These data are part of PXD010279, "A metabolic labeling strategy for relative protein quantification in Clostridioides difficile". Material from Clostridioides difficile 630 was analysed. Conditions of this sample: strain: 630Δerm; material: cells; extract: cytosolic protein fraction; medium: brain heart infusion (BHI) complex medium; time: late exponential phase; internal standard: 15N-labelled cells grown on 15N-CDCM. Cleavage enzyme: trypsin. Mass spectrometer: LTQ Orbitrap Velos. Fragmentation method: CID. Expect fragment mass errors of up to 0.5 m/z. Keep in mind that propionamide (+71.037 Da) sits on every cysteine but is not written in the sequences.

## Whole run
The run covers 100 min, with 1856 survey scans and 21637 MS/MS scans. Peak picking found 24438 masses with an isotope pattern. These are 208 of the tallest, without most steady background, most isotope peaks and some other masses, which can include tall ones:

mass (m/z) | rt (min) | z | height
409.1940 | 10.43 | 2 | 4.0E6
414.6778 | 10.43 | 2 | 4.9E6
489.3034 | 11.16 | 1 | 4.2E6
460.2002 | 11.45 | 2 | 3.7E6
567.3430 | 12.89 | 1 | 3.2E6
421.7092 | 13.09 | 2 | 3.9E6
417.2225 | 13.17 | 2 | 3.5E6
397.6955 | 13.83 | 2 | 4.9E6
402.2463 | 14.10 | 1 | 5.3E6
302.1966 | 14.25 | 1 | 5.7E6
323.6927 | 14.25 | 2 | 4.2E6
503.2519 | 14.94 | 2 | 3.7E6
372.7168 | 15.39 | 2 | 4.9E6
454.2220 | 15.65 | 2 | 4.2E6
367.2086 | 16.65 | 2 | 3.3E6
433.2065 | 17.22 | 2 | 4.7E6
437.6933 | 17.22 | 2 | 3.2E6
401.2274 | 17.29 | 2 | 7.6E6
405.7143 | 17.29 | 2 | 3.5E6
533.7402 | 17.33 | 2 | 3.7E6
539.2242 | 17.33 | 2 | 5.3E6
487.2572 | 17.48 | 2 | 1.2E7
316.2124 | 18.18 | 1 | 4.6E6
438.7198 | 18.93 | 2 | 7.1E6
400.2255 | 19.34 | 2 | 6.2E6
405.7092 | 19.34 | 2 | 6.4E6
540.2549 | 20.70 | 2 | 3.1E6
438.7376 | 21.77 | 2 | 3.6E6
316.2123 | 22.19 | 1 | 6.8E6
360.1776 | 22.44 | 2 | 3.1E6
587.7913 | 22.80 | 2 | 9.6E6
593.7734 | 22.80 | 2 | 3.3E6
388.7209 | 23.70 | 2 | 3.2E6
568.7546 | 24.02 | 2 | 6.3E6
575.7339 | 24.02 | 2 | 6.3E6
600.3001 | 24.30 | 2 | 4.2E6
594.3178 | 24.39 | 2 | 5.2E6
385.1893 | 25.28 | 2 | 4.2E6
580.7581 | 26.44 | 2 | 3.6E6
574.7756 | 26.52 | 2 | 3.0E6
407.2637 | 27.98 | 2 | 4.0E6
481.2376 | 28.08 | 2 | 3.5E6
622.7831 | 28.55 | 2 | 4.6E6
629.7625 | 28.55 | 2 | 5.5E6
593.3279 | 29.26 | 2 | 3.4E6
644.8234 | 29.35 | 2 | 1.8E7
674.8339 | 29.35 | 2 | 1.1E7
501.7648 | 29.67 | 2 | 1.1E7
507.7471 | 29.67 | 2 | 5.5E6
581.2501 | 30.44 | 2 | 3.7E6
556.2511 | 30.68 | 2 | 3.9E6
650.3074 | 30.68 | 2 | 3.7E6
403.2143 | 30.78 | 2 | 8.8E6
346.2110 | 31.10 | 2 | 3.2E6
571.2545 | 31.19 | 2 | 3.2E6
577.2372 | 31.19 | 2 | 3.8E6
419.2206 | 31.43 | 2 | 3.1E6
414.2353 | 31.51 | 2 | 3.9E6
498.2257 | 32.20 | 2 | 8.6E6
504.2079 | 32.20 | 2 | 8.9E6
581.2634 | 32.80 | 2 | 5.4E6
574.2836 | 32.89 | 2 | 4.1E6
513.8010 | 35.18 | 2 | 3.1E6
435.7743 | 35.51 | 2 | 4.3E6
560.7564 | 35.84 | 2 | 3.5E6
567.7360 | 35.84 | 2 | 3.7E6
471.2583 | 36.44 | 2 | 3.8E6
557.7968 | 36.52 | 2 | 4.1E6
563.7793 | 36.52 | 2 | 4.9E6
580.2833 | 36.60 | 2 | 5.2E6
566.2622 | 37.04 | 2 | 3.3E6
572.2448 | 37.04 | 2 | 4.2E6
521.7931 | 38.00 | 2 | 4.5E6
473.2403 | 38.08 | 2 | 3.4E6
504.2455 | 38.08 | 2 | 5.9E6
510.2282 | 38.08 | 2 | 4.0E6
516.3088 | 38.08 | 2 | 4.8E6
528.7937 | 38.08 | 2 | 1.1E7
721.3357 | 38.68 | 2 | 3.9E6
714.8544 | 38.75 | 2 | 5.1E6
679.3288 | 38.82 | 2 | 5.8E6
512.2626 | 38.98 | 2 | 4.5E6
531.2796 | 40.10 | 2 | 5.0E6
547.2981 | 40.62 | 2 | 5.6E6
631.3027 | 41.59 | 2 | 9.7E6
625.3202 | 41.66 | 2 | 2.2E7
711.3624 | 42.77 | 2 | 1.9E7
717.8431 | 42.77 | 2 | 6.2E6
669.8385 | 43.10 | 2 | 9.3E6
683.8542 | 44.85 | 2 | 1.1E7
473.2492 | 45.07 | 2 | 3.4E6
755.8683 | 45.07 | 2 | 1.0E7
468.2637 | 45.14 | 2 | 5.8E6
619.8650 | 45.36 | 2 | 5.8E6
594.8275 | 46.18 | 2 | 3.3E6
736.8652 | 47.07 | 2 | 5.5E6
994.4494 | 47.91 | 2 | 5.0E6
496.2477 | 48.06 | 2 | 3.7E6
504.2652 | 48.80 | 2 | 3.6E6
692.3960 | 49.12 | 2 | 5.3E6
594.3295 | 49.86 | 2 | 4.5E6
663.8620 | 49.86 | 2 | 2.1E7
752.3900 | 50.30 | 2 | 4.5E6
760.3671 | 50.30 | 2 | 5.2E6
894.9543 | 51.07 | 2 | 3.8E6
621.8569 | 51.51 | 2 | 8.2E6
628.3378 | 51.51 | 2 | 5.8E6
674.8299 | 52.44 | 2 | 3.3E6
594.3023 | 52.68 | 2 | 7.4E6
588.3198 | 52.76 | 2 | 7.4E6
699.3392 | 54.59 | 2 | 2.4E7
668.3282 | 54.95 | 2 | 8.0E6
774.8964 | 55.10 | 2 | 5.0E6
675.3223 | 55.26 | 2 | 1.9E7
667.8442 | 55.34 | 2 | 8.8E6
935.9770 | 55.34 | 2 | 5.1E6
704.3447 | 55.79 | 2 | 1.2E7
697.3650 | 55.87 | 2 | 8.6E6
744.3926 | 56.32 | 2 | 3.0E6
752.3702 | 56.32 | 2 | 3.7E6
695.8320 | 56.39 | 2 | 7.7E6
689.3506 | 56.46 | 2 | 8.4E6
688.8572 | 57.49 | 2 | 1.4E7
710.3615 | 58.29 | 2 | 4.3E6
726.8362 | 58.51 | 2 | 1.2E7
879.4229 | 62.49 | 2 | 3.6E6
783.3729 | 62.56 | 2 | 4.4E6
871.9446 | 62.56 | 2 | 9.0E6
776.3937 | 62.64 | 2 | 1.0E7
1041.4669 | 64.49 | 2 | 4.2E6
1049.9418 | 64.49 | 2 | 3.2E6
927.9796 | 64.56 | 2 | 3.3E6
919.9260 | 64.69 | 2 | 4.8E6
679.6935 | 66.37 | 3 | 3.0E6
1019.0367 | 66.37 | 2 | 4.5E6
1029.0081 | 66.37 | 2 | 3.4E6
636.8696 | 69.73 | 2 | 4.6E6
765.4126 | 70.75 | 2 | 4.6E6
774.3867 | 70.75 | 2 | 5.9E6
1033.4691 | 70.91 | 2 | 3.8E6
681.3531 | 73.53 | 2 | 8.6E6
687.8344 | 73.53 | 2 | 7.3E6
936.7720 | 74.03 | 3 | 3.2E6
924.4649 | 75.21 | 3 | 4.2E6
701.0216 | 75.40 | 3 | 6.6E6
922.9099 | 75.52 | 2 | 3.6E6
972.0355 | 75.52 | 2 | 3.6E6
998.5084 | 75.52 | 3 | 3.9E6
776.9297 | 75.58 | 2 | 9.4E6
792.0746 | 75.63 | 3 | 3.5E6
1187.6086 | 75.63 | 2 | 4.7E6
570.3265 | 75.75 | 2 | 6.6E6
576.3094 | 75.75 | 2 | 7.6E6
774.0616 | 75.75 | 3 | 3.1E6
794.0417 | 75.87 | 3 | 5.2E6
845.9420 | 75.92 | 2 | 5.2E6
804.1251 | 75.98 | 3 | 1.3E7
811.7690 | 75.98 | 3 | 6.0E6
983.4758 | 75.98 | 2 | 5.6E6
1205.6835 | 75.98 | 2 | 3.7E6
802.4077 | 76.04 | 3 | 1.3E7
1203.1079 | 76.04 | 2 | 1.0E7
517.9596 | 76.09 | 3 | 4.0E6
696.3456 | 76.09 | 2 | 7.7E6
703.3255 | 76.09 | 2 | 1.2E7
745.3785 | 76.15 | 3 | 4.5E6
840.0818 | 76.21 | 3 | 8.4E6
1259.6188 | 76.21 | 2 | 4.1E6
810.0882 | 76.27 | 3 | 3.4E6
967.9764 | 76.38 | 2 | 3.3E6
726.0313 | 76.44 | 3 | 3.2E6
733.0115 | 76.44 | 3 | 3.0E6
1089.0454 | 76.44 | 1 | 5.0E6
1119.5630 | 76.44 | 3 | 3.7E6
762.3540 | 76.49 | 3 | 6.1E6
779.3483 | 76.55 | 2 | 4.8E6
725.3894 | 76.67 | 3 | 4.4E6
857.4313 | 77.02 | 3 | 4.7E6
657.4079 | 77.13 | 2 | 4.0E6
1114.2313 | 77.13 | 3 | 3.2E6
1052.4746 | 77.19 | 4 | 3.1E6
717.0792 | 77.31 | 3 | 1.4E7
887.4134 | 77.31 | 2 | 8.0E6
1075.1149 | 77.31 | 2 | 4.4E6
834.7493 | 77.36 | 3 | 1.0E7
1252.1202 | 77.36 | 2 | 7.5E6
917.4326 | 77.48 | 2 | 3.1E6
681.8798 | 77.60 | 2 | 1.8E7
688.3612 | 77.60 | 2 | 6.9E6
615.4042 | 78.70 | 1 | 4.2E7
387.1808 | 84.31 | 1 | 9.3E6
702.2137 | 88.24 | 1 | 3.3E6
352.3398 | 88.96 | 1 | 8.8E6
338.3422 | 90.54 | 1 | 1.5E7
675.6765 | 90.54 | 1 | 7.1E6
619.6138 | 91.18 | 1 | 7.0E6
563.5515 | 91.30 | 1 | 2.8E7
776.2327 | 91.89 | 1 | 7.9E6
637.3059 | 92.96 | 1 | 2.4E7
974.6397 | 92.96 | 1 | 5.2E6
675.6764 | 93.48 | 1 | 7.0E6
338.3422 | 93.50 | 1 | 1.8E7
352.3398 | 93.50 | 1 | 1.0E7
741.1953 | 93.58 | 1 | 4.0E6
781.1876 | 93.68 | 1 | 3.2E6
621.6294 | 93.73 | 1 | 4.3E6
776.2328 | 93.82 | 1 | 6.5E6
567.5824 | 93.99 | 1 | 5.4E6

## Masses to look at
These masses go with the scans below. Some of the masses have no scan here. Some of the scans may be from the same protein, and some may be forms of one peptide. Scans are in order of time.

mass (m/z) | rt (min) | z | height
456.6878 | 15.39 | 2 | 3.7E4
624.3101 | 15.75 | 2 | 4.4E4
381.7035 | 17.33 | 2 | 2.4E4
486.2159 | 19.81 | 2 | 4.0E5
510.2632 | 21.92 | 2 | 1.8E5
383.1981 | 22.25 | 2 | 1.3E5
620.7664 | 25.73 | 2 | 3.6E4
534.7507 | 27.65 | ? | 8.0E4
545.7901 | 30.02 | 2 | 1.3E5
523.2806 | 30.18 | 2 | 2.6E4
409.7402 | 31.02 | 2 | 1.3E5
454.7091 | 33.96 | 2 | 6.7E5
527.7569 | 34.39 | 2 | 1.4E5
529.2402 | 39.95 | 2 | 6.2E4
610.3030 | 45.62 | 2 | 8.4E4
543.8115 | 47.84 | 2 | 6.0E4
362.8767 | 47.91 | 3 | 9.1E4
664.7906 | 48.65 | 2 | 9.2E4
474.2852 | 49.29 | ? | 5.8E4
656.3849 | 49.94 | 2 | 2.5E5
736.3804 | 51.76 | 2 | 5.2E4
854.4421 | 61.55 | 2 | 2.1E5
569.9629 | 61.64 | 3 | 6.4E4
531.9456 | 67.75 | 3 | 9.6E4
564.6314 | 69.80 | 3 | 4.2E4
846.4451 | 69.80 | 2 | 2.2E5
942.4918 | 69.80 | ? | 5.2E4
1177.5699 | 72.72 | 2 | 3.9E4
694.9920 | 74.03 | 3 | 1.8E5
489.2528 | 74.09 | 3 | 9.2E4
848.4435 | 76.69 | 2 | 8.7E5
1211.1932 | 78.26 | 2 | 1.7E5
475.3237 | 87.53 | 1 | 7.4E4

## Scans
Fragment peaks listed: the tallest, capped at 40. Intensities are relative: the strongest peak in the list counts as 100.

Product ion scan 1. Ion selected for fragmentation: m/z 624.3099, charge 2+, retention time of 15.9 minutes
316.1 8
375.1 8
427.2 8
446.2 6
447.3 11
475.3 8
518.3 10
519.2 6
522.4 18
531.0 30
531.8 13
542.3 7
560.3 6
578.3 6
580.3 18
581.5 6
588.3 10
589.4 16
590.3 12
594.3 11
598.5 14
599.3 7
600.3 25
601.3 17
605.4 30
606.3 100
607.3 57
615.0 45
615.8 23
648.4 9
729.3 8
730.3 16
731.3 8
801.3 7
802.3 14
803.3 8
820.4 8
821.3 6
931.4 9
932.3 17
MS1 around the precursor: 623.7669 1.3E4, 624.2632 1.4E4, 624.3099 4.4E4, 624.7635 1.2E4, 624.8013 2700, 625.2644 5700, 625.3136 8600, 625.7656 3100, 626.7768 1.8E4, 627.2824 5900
Annotation: no ion series assigned
Putative peptide: unidentified

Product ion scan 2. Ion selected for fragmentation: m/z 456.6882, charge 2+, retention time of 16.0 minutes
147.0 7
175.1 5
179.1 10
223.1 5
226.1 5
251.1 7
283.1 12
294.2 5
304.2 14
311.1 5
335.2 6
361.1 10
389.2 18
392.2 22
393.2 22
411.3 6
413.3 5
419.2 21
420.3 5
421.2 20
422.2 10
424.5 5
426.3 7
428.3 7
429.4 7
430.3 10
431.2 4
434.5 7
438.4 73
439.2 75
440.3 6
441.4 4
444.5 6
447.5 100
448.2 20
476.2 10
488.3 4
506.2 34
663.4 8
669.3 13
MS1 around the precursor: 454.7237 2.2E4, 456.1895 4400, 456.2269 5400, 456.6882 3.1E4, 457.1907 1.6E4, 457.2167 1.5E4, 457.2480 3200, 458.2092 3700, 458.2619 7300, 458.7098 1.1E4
Annotation:
175.1  y1
304.2  y2
419.2  y3
506.2  y4
669.3  y5
335.2  y5²⁺
392.2  y6²⁺
488.3  y4-H2O
226.1  b2-H2O
389.2  b3-H2O
476.2  b4-H2O
447.5  precursor-H2O²⁺
420.3  y3 iso1
Putative peptide: ENYSDER - 98%
Source protein: DNA gyrase subunit A (gyrA, Q18C90)

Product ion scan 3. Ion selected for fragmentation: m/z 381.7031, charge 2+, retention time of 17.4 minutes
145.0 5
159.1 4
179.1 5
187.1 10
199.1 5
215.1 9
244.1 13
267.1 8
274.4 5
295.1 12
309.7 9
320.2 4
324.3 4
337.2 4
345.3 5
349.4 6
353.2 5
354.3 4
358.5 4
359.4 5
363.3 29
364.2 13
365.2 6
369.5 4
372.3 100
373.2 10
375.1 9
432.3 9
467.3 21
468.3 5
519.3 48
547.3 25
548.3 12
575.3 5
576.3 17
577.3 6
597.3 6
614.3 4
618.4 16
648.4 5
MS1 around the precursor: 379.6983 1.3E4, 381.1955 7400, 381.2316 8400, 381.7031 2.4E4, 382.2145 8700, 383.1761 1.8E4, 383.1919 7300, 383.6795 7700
Annotation:
432.3  y4
519.3  y5
618.4  y6
309.7  y6²⁺
145.0  b2
244.1  b3
372.3  precursor-H2O²⁺
Putative peptide: SGVSGIDK - 98%
Source protein: 3-oxoacyl-[acyl-carrier-protein] synthase 2 (fabF, Q18B43)

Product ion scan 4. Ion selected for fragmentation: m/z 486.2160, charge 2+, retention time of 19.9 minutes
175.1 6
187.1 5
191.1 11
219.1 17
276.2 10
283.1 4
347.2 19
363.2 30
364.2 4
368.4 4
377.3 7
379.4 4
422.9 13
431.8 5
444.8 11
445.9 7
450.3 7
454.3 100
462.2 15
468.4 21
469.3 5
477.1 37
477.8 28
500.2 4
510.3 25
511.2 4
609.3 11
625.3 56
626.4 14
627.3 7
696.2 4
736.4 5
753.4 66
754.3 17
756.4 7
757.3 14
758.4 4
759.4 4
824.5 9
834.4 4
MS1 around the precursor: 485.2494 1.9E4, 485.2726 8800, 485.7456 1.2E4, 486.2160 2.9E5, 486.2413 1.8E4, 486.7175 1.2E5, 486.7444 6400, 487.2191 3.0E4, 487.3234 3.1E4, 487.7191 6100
Annotation:
175.1  y1
276.2  y2
363.2  y3
510.3  y4
625.3  y5
753.4  y6
377.3  y6²⁺
824.5  y7
219.1  b2
347.2  b3
462.2  b4
609.3  b5
696.2  b6
736.4  y6-NH3
191.1  a2
477.1  precursor-H2O²⁺
364.2  y3 iso1
511.2  y4 iso1
626.4  y5 iso1
754.3  y6 iso1
Putative peptide: M[Oxidation]AQDFSTR - 99%
Source protein: DNA gyrase subunit A (gyrA, Q18C90)

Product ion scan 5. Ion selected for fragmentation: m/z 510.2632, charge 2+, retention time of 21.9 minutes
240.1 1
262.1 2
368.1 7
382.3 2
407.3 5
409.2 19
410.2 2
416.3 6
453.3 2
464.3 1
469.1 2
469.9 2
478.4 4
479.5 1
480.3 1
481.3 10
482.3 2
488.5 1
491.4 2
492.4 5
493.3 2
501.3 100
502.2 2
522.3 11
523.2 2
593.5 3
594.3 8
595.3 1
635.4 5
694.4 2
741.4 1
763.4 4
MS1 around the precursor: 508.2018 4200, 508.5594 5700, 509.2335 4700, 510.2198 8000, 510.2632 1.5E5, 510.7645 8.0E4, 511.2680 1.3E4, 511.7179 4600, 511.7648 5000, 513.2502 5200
Annotation:
262.1  y2
409.2  y3
522.3  y4
635.4  y5
763.4  y6
368.1  b3-NH3
481.3  b4-NH3
593.5  b5-H2O
594.3  b5-NH3
501.3  precursor-H2O²⁺
410.2  y3 iso1
482.3  b4-NH3 iso1
523.2  y4 iso1
595.3  b5-NH3 iso1
Putative peptide: QQQLIM[Oxidation]DK - 99%
Source protein: Sporulation stage II, protein E (CD630_26850, Q183C1)

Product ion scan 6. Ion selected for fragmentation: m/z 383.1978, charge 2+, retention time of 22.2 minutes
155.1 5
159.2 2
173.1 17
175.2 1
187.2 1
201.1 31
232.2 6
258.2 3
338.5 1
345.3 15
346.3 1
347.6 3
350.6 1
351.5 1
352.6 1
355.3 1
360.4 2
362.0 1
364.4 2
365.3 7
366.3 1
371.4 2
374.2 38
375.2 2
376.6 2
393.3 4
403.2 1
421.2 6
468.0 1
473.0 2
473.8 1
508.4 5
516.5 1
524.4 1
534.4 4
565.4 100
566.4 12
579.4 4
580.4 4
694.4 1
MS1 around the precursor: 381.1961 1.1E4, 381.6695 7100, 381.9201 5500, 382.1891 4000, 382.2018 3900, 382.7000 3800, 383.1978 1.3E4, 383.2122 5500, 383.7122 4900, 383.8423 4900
Annotation:
232.2  y2
345.3  y3
508.4  y4
565.4  y5
201.1  b2
258.2  b3
421.2  b4
534.4  b5
173.1  a2
393.3  a4
374.2  precursor-H2O²⁺
566.4  y5 iso1
Putative peptide: AEGYIGR - 99%
Source protein: Sporulation stage II, protein E (CD630_26850, Q183C1)

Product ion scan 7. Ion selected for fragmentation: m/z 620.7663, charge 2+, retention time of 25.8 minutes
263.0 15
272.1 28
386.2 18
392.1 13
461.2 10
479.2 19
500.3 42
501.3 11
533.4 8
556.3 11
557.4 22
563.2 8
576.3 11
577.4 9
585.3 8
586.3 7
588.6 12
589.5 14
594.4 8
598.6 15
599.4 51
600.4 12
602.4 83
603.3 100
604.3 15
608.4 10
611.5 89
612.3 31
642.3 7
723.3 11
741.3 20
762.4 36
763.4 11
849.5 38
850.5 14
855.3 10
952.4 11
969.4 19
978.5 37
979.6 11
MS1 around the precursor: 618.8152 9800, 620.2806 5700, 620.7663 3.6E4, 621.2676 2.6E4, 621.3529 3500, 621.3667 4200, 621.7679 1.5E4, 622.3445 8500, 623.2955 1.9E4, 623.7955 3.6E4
Annotation:
272.1  y2
386.2  y3
500.3  y4
599.4  y5
762.4  y6
849.5  y7
978.5  y8
563.2  y9²⁺
263.0  b2
392.1  b3
479.2  b4
642.3  b5
741.3  b6
855.3  b7
969.4  b8
461.2  b4-H2O
723.3  b6-H2O
952.4  b8-NH3
611.5  precursor-H2O²⁺
501.3  y4 iso1
600.4  y5 iso1
763.4  y6 iso1
850.5  y7 iso1
979.6  y8 iso1
Putative peptide: DM[Oxidation]ESYVNNPR - 99%
Source protein: Adenine deaminase (adeC, A0AB74Q9C6)

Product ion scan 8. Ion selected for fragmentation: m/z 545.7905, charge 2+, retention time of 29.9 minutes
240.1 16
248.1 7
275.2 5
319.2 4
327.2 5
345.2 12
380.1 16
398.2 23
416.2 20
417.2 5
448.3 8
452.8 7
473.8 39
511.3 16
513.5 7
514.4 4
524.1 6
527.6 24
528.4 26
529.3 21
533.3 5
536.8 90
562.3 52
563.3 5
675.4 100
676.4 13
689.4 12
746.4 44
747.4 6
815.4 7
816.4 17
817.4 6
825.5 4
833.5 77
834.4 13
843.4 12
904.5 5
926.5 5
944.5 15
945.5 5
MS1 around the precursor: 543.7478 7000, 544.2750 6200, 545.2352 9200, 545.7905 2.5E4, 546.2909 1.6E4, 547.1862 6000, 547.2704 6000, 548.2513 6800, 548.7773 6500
Annotation:
248.1  y2
319.2  y3
448.3  y4
562.3  y5
675.4  y6
746.4  y7
833.5  y8
473.8  y9²⁺
345.2  b4
416.2  b5
529.3  b6
843.4  b9
944.5  b10
816.4  y8-NH3
240.1  b3-H2O
327.2  b4-H2O
398.2  b5-H2O
511.3  b6-H2O
825.5  b9-H2O
926.5  b10-H2O
536.8  precursor-H2O²⁺
563.3  y5 iso1
676.4  y6 iso1
747.4  y7 iso1
817.4  y8-NH3 iso1
834.4  y8 iso1
945.5  b10 iso1
Putative peptide: GSISAINEATK - 99%
Source protein: Sporulation stage II, protein E (CD630_26850, Q183C1)

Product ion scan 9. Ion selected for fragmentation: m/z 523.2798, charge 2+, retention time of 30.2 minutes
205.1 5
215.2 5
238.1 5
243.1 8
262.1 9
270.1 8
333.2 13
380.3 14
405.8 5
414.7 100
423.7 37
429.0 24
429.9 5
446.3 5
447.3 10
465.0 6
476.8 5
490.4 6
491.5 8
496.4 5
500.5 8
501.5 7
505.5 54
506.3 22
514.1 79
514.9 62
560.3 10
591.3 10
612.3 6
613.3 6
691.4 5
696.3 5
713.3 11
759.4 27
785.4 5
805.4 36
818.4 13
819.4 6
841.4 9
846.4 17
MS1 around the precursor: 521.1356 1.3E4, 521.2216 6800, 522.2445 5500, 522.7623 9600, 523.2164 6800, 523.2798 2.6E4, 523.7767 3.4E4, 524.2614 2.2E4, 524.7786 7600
Annotation:
205.1  y2
333.2  y3
446.3  y4
818.4  y7
713.3  b6
841.4  b7
696.3  b6-NH3
514.1  precursor-H2O²⁺
819.4  y7 iso1
Putative peptide: LNNEEIKSV - 98%
Source protein: PTS system, tagatose-specific IIABC component (tagABC, Q184R2)

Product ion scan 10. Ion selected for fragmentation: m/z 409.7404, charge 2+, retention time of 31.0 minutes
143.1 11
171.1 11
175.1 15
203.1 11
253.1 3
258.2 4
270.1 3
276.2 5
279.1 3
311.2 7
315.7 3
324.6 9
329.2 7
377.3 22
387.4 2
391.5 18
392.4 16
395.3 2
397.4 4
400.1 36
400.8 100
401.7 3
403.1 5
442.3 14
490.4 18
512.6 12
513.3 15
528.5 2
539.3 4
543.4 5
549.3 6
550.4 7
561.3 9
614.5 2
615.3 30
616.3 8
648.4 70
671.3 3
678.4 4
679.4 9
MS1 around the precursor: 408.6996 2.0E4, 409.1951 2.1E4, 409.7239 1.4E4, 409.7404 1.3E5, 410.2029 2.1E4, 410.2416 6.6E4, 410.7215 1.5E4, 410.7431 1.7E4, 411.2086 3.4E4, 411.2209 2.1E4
Annotation:
175.1  y1
276.2  y2
377.3  y3
490.4  y4
561.3  y5
648.4  y6
324.6  y6²⁺
171.1  b2
329.2  b4
442.3  b5
311.2  b4-H2O
143.1  a2
400.8  precursor-H2O²⁺
Putative peptide: GISALTTR - 99%
Source protein: DNA gyrase subunit A (gyrA, Q18C90)

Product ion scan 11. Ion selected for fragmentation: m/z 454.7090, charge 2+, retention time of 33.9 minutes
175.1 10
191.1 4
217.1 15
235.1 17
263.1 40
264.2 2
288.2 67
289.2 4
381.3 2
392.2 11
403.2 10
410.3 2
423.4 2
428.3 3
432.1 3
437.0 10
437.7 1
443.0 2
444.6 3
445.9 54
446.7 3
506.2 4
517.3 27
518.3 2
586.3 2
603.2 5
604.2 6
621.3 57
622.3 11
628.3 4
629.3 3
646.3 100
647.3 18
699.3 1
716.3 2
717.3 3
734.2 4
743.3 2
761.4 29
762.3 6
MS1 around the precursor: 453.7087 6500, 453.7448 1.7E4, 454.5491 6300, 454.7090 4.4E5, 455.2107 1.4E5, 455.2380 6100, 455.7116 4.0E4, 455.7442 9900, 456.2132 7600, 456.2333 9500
Annotation:
175.1  y1
288.2  y2
403.2  y3
517.3  y4
646.3  y5
761.4  y6
263.1  b2
392.2  b3
506.2  b4
621.3  b5
734.2  b6
628.3  y5-H2O
743.3  y6-H2O
603.2  b5-H2O
604.2  b5-NH3
717.3  b6-NH3
235.1  a2
445.9  precursor-H2O²⁺
518.3  y4 iso1
622.3  b5 iso1
647.3  y5 iso1
762.3  y6 iso1
Putative peptide: FDENDIR - 99%
Source protein: DNA gyrase subunit A (gyrA, Q18C90)

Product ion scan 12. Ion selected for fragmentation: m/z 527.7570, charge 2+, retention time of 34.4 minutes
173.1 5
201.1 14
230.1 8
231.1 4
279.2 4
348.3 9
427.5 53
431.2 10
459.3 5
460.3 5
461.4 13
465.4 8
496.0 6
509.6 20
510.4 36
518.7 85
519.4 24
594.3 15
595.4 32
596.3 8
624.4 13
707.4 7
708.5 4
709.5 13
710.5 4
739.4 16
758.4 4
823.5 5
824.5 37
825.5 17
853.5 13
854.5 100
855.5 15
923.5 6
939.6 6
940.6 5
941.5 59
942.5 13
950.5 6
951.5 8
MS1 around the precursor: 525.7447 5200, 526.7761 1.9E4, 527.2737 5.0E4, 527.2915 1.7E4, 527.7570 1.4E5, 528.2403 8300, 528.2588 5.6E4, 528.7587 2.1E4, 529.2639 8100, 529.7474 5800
Annotation:
348.3  y3
461.4  y4
624.4  y5
739.4  y6
854.5  y7
941.5  y8
201.1  b2
431.2  b4
594.3  b5
707.4  b6
923.5  y8-H2O
173.1  a2
518.7  precursor-H2O²⁺
708.5  b6 iso1
855.5  y7 iso1
942.5  y8 iso1
Putative peptide: ISDDYLNSK - 99%
Source protein: Fructose-1,6-bisphosphatase class 3 (fbp, Q18B55)

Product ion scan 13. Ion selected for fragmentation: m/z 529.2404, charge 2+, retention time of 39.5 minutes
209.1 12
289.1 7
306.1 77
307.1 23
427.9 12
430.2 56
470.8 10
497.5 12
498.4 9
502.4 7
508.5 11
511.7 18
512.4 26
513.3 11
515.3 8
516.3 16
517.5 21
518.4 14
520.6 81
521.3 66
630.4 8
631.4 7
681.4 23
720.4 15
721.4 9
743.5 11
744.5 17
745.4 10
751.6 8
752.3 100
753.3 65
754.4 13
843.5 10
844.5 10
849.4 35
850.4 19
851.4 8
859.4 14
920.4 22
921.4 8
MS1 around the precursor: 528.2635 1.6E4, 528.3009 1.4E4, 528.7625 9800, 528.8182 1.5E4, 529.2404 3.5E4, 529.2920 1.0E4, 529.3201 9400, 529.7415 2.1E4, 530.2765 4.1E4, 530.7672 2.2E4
Annotation:
306.1  y2
720.4  y6
849.4  y7
920.4  y8
209.1  b2
752.3  b7
289.1  y2-NH3
516.3  y4-H2O
520.6  precursor-H2O²⁺
721.4  y6 iso1
850.4  y7 iso1
921.4  y8 iso1
Putative peptide: HAEGEIDMR - 99%
Source protein: DNA gyrase subunit A (gyrA, Q18C90)

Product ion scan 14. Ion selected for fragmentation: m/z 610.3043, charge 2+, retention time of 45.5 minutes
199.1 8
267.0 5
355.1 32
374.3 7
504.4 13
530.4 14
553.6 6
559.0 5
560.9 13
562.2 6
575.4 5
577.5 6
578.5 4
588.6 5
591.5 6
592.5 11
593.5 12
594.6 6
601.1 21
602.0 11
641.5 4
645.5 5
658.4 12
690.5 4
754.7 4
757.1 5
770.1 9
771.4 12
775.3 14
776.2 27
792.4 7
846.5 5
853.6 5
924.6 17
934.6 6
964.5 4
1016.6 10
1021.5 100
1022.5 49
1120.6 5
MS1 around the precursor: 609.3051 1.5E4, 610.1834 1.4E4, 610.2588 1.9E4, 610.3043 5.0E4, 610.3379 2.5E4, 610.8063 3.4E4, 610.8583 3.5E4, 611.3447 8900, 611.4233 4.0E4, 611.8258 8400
Annotation:
645.5  y5
792.4  y6
964.5  y8
1021.5  y9
1120.6  y10
560.9  y10²⁺
199.1  b2
575.4  b6
775.3  y6-NH3
601.1  precursor-H2O²⁺
1022.5  y9 iso1
Putative peptide: VVGGDFYYATK - 99%
Source protein: Sporulation stage II, protein E (CD630_26850, Q183C1)

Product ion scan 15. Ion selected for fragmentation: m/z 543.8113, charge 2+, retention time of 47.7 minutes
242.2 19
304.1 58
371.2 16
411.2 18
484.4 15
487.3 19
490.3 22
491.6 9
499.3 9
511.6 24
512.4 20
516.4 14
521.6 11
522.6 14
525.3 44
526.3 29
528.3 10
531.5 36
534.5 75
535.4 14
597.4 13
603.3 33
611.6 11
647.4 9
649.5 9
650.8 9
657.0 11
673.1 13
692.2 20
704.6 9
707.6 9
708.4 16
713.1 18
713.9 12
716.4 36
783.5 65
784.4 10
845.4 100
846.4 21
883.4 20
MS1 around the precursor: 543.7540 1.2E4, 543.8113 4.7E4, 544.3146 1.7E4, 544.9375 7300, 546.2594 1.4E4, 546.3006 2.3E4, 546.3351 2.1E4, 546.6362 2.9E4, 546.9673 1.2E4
Annotation:
304.1  y2
490.3  y4
603.3  y5
716.4  y6
845.4  y7
487.3  y8²⁺
242.2  b2
371.2  b3
484.4  b4
597.4  b5
783.5  b7
534.5  precursor-H2O²⁺
784.4  b7 iso1
846.4  y7 iso1
Putative peptide: LKEILADER - 99%
Source protein: DNA gyrase subunit A (gyrA, Q18C90)

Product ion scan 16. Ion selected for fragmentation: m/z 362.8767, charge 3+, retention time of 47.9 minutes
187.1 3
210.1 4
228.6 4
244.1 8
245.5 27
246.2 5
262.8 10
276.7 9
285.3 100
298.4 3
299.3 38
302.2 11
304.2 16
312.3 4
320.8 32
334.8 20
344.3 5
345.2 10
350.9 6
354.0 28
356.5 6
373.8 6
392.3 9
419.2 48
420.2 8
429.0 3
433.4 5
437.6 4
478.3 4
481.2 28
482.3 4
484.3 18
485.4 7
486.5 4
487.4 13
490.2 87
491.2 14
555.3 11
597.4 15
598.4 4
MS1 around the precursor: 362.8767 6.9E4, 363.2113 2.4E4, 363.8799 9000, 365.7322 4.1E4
Same neutral mass as scan 15, at another charge and at about the same time. Recurring here: scan 15's b4, b5, y2, y4 and y8²⁺.
Annotation:
304.2  y2
419.2  y3
210.1  y3²⁺
490.2  y4
245.5  y4²⁺
302.2  y5²⁺
487.4  y8²⁺
484.3  b4
597.4  b5
299.3  b5²⁺
334.8  b6²⁺
392.3  b7²⁺
420.2  y3 iso1
485.4  b4 iso1
491.2  y4 iso1
598.4  b5 iso1
Putative peptide: LKEILADER - 99%
Source protein: DNA gyrase subunit A (gyrA, Q18C90)

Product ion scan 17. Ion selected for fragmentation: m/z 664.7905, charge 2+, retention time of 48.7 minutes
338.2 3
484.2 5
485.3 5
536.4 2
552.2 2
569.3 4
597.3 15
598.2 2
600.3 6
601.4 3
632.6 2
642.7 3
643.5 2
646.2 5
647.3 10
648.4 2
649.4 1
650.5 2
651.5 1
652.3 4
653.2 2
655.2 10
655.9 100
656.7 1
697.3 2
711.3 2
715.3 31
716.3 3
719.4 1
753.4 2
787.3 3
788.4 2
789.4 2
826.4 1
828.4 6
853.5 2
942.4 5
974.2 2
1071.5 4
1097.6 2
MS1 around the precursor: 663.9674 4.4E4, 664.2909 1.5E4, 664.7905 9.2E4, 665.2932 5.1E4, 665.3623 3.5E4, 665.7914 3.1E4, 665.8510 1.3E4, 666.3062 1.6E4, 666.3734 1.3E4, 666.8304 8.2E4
Annotation:
338.2  y2
485.3  y3
600.3  y4
715.3  y5
828.4  y6
942.4  y7
1071.5  y8
536.4  y8²⁺
697.3  y5-H2O
484.2  b4-NH3
597.3  b5-NH3
711.3  b6-H2O
655.9  precursor-H2O²⁺
598.2  b5-NH3 iso1
716.3  y5 iso1
Putative peptide: QEENIDDFYR - 99%
Source protein: Fructose-1,6-bisphosphatase class 3 (fbp, Q18B55)

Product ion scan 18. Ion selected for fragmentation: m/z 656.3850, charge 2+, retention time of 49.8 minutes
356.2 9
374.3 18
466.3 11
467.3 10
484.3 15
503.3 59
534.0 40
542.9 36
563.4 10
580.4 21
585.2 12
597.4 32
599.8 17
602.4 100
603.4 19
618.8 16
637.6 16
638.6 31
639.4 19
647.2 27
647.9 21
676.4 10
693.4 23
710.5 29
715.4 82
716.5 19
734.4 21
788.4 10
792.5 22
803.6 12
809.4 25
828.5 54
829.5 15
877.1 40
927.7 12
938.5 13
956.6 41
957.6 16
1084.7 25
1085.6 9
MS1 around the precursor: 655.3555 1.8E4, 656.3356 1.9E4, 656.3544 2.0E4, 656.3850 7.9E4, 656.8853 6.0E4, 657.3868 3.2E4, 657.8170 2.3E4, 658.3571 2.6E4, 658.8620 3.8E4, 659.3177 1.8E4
Annotation:
374.3  y3
503.3  y4
602.4  y5
715.4  y6
828.5  y7
956.6  y8
1084.7  y9
542.9  y9²⁺
599.8  y10²⁺
356.2  b3
484.3  b4
597.4  b5
710.5  b6
809.4  b7
938.5  b8
466.3  b4-H2O
580.4  b5-NH3
693.4  b6-NH3
792.5  b7-NH3
603.4  y5 iso1
716.5  y6 iso1
829.5  y7 iso1
957.6  y8 iso1
1085.6  y9 iso1
Putative peptide: LNQQLIVENLK - 99%
Source protein: Sporulation stage II, protein E (CD630_26850, Q183C1)

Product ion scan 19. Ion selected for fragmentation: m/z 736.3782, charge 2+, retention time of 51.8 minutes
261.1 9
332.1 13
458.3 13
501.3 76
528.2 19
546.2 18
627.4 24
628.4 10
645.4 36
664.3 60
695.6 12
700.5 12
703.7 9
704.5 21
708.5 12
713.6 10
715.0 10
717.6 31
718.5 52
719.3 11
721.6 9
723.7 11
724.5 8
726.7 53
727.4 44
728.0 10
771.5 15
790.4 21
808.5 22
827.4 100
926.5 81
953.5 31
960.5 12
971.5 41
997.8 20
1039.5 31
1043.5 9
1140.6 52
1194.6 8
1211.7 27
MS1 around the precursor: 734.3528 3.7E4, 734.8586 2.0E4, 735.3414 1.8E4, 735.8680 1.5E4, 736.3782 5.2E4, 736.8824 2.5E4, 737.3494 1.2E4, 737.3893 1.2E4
Annotation:
501.3  y4
664.3  y5
827.4  y6
926.5  y7
1039.5  y8
1140.6  y9
1211.7  y10
261.1  b2
332.1  b3
546.2  b5
645.4  b6
808.5  b7
971.5  b8
1194.6  y10-NH3
528.2  b5-H2O
627.4  b6-H2O
790.4  b7-H2O
953.5  b8-H2O
727.4  precursor-H2O²⁺
628.4  b6-H2O iso1
Putative peptide: M[Oxidation]LATLVYYPEQK - 99%
Source protein: Fructose-1,6-bisphosphatase class 3 (fbp, Q18B55)

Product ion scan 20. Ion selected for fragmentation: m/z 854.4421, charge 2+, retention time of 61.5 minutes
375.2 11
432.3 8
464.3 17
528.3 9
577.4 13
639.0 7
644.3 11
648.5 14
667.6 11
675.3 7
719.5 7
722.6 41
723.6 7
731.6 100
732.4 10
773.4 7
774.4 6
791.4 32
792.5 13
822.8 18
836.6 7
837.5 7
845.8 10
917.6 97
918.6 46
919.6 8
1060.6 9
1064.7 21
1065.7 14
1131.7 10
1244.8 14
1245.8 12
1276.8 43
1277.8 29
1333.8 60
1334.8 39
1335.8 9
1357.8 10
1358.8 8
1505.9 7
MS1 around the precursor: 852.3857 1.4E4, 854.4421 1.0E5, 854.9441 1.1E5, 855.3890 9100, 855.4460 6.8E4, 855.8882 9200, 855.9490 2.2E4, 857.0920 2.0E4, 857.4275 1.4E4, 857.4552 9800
Annotation:
464.3  y4
577.4  y5
648.5  y6
719.5  y7
917.6  y9
1064.7  y10
1276.8  y12
639.0  y12²⁺
1333.8  y13
667.6  y13²⁺
731.6  y14²⁺
375.2  b3
432.3  b4
644.3  b6
791.4  b7
1060.6  b10
1131.7  b11
1244.8  b12
1357.8  b13
722.6  y14-H2O²⁺
773.4  b7-H2O
845.8  precursor-H2O²⁺
792.5  b7 iso1
918.6  y9 iso1
1065.7  y10 iso1
1245.8  b12 iso1
1277.8  y12 iso1
1334.8  y13 iso1
1358.8  b13 iso1
Putative peptide: FVQGPDFPTAAIIM[Oxidation]GK - 99%
Source protein: DNA gyrase subunit A (gyrA, Q18C90)

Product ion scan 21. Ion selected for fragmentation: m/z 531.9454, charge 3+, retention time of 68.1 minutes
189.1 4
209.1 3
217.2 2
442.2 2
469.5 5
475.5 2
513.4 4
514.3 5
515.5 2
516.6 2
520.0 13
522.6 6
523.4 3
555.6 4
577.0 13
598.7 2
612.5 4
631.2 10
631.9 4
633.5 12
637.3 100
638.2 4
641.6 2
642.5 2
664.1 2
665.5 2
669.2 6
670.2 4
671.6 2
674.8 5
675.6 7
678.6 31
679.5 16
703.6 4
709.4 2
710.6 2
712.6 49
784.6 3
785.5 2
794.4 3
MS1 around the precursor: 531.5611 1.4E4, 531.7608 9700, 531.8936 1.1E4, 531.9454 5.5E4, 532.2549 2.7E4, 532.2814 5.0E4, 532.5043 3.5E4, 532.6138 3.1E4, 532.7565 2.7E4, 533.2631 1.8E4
Annotation:
794.4  y6
577.0  y9²⁺
633.5  y10²⁺
712.6  y12²⁺
442.2  b5
Putative peptide: GISALTTREEDFVR - 99%
Source protein: DNA gyrase subunit A (gyrA, Q18C90)

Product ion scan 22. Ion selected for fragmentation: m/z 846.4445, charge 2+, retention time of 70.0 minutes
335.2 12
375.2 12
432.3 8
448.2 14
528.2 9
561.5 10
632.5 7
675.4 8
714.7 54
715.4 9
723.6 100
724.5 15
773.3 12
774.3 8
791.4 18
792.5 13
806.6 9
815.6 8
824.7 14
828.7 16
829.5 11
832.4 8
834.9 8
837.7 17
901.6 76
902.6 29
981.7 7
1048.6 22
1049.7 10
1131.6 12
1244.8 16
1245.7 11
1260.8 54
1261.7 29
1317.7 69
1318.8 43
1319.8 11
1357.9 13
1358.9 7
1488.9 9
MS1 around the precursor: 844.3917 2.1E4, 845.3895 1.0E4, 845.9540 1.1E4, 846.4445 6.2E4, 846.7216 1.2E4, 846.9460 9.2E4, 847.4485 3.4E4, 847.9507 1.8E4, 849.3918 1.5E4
Relative to scan 20, the neutral mass is about 16.00 Da lighter. Shared peaks include that scan's b3, b4, b7, b11, b12 and b13. Moved by the same mass: scan 20's y4 to 448.2, y5 to 561.5, y6 to 632.5, y9 to 901.6, y10 to 1048.6.
Annotation:
335.2  y3
448.2  y4
561.5  y5
632.5  y6
901.6  y9
1048.6  y10
1260.8  y12
1317.7  y13
723.6  y14²⁺
375.2  b3
432.3  b4
791.4  b7
1131.6  b11
1244.8  b12
1357.9  b13
1488.9  b14
714.7  y14-H2O²⁺
773.3  b7-H2O
837.7  precursor-H2O²⁺
902.6  y9 iso1
1049.7  y10 iso1
1245.7  b12 iso1
1261.7  y12 iso1
1318.8  y13 iso1
1358.9  b13 iso1
Putative peptide: FVQGPDFPTAAIIMGK - 99%
Source protein: DNA gyrase subunit A (gyrA, Q18C90)

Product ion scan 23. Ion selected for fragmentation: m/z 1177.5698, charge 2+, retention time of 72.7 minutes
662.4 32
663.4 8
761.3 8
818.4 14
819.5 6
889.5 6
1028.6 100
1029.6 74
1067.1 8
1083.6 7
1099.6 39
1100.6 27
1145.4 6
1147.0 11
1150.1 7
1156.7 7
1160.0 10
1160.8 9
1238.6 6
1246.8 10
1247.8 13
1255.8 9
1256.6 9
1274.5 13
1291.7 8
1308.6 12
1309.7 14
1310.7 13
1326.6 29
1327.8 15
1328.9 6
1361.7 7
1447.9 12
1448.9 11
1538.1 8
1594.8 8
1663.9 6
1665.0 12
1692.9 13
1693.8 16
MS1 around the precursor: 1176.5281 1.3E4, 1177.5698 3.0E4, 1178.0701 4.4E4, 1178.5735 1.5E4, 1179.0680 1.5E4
Annotation:
662.4  y6
818.4  y8
1028.6  y10
1099.6  y11
1246.8  y12
1447.9  y14
1663.9  y16
1255.8  b11
1326.6  b12
1692.9  b16
1083.6  y20-H2O²⁺
889.5  b8-H2O
1238.6  b11-NH3
1308.6  b12-H2O
1309.7  b12-NH3
819.5  y8 iso1
1029.6  y10 iso1
1100.6  y11 iso1
1310.7  b12-NH3 iso1
1327.8  b12 iso1
1448.9  y14 iso1
1693.8  b16 iso1
Putative peptide: GILDEYSESNFAPLGVSTNNAR - 90%
Source protein: CRISPR-associated protein, CXXC-CXXC (CD630_29810, Q184H0)

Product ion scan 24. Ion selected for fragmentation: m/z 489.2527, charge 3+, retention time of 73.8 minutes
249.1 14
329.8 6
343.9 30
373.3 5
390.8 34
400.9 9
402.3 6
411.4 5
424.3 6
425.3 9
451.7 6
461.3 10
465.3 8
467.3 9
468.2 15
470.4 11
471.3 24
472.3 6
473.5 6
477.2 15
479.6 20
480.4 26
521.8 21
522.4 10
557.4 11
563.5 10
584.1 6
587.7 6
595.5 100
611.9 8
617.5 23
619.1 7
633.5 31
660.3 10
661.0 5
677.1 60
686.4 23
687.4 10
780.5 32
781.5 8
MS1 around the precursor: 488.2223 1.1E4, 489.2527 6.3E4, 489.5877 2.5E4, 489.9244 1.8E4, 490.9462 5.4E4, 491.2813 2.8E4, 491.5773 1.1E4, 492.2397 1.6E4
Annotation:
373.3  y3
617.5  y5
780.5  y6
390.8  y6²⁺
611.9  y10²⁺
557.4  b5
686.4  b6
343.9  b6²⁺
425.3  b7²⁺
660.3  b11²⁺
470.4  y4-H2O
471.3  y4-NH3
472.3  y4-NH3 iso1
687.4  b6 iso1
781.5  y6 iso1
Putative peptide: DKIEAEYEDLIK - 99%
Source protein: DNA gyrase subunit A (gyrA, Q18C90)

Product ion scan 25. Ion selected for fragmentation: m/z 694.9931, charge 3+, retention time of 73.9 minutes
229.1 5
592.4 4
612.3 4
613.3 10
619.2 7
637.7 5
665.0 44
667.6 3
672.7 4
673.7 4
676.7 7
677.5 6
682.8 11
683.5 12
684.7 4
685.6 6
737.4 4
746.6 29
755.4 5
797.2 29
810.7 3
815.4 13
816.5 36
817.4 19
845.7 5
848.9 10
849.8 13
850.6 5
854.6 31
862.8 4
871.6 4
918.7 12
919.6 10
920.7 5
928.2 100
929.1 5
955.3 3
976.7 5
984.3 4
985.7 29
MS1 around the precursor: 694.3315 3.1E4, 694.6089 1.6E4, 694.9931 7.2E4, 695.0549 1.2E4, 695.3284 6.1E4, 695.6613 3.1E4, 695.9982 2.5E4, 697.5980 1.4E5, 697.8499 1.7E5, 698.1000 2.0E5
Annotation:
665.0  y11²⁺
746.6  y12²⁺
797.2  y13²⁺
854.6  y14²⁺
928.2  y15²⁺
985.7  y16²⁺
229.1  b2
592.4  b5
755.4  b6
Putative peptide: IDFDTYPEYIHEAVNEK - 90%
Source protein: Sporulation stage II, protein E (CD630_26850, Q183C1)

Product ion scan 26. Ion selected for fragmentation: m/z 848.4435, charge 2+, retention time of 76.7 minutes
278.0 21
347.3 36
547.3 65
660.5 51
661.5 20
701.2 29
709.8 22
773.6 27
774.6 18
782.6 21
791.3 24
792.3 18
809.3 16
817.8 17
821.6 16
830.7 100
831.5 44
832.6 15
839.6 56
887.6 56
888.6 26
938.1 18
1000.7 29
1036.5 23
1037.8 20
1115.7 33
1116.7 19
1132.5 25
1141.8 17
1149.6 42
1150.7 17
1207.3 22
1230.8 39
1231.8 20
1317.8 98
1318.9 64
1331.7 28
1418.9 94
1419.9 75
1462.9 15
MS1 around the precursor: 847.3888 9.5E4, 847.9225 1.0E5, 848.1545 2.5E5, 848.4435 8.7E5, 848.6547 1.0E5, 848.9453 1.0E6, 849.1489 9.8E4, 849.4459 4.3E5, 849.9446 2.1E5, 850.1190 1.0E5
Annotation:
347.3  y3
547.3  y5
660.5  y6
773.6  y7
887.6  y8
1000.7  y9
1115.7  y10
1230.8  y11
1317.8  y12
1418.9  y13
278.0  b2
809.3  b7
1036.5  b9
1149.6  b10
1462.9  b13
701.2  y13-H2O²⁺
782.6  y14-H2O²⁺
1132.5  b10-NH3
1331.7  b12-H2O
839.6  precursor-H2O²⁺
661.5  y6 iso1
774.6  y7 iso1
888.6  y8 iso1
1116.7  y10 iso1
1150.7  b10 iso1
1231.8  y11 iso1
1318.9  y12 iso1
1419.9  y13 iso1
Putative peptide: NYTSDDLNILSILSK - 99%
Source protein: Sporulation stage II, protein E (CD630_26850, Q183C1)

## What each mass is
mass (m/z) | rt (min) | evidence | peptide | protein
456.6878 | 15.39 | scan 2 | ENYSDER | gyrA
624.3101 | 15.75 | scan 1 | no label | -
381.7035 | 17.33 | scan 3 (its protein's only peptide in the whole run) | SGVSGIDK | fabF (rests on one peptide)
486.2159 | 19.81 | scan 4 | M[Oxidation]AQDFSTR | gyrA
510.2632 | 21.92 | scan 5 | QQQLIM[Oxidation]DK | Sporulation stage II, protein E (Q183C1)
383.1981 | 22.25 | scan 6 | AEGYIGR | Sporulation stage II, protein E (Q183C1)
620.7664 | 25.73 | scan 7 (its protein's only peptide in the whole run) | DM[Oxidation]ESYVNNPR | adeC (rests on one peptide)
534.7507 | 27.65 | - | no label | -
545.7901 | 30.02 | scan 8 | GSISAINEATK | Sporulation stage II, protein E (Q183C1)
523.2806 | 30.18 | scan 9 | LNNEEIKSV | tagABC
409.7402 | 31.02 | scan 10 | GISALTTR | gyrA
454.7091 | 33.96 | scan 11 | FDENDIR | gyrA
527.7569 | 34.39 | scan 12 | ISDDYLNSK | fbp
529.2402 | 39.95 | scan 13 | HAEGEIDMR | gyrA
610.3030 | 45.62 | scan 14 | VVGGDFYYATK | Sporulation stage II, protein E (Q183C1)
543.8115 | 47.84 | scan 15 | LKEILADER | gyrA
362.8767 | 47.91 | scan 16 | LKEILADER | gyrA
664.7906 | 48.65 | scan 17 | QEENIDDFYR | fbp
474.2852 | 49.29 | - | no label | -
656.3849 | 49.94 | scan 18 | LNQQLIVENLK | Sporulation stage II, protein E (Q183C1)
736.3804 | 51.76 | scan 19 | M[Oxidation]LATLVYYPEQK | fbp
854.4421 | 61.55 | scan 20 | FVQGPDFPTAAIIM[Oxidation]GK | gyrA
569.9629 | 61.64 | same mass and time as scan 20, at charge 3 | FVQGPDFPTAAIIM[Oxidation]GK | gyrA
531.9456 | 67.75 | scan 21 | GISALTTREEDFVR | gyrA
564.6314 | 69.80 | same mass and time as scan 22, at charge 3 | FVQGPDFPTAAIIMGK | gyrA
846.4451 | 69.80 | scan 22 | FVQGPDFPTAAIIMGK | gyrA
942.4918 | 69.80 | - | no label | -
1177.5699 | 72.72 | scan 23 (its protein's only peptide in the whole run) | GILDEYSESNFAPLGVSTNNAR | CRISPR-associated protein, CXXC-CXXC (Q184H0) (rests on one peptide)
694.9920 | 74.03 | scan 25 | IDFDTYPEYIHEAVNEK | Sporulation stage II, protein E (Q183C1)
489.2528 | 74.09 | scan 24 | DKIEAEYEDLIK | gyrA
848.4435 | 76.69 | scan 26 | NYTSDDLNILSILSK | Sporulation stage II, protein E (Q183C1)
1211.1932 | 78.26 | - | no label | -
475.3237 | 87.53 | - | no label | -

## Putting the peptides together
- Scans 2, 4, 10, 11, 13, 15, 16, 20, 21, 22 and 24: 9 peptides of DNA gyrase subunit A (gyrA, Q18C90). These scans cover residues 91-98, 210-225, 436-447, 452-460, 475-481, 487-495, 530-543 and 670-676 of its 808 residues.
- Scans 5, 6, 8, 14, 18, 25 and 26: 7 peptides of Sporulation stage II, protein E (CD630_26850, Q183C1). These scans cover residues 84-100, 123-129, 191-201, 311-325, 356-363, 383-393 and 555-565 of its 589 residues.
- Scans 12, 17 and 19: 3 peptides of Fructose-1,6-bisphosphatase class 3 (fbp, Q18B55). These scans cover residues 7-15, 93-104 and 111-120 of its 661 residues.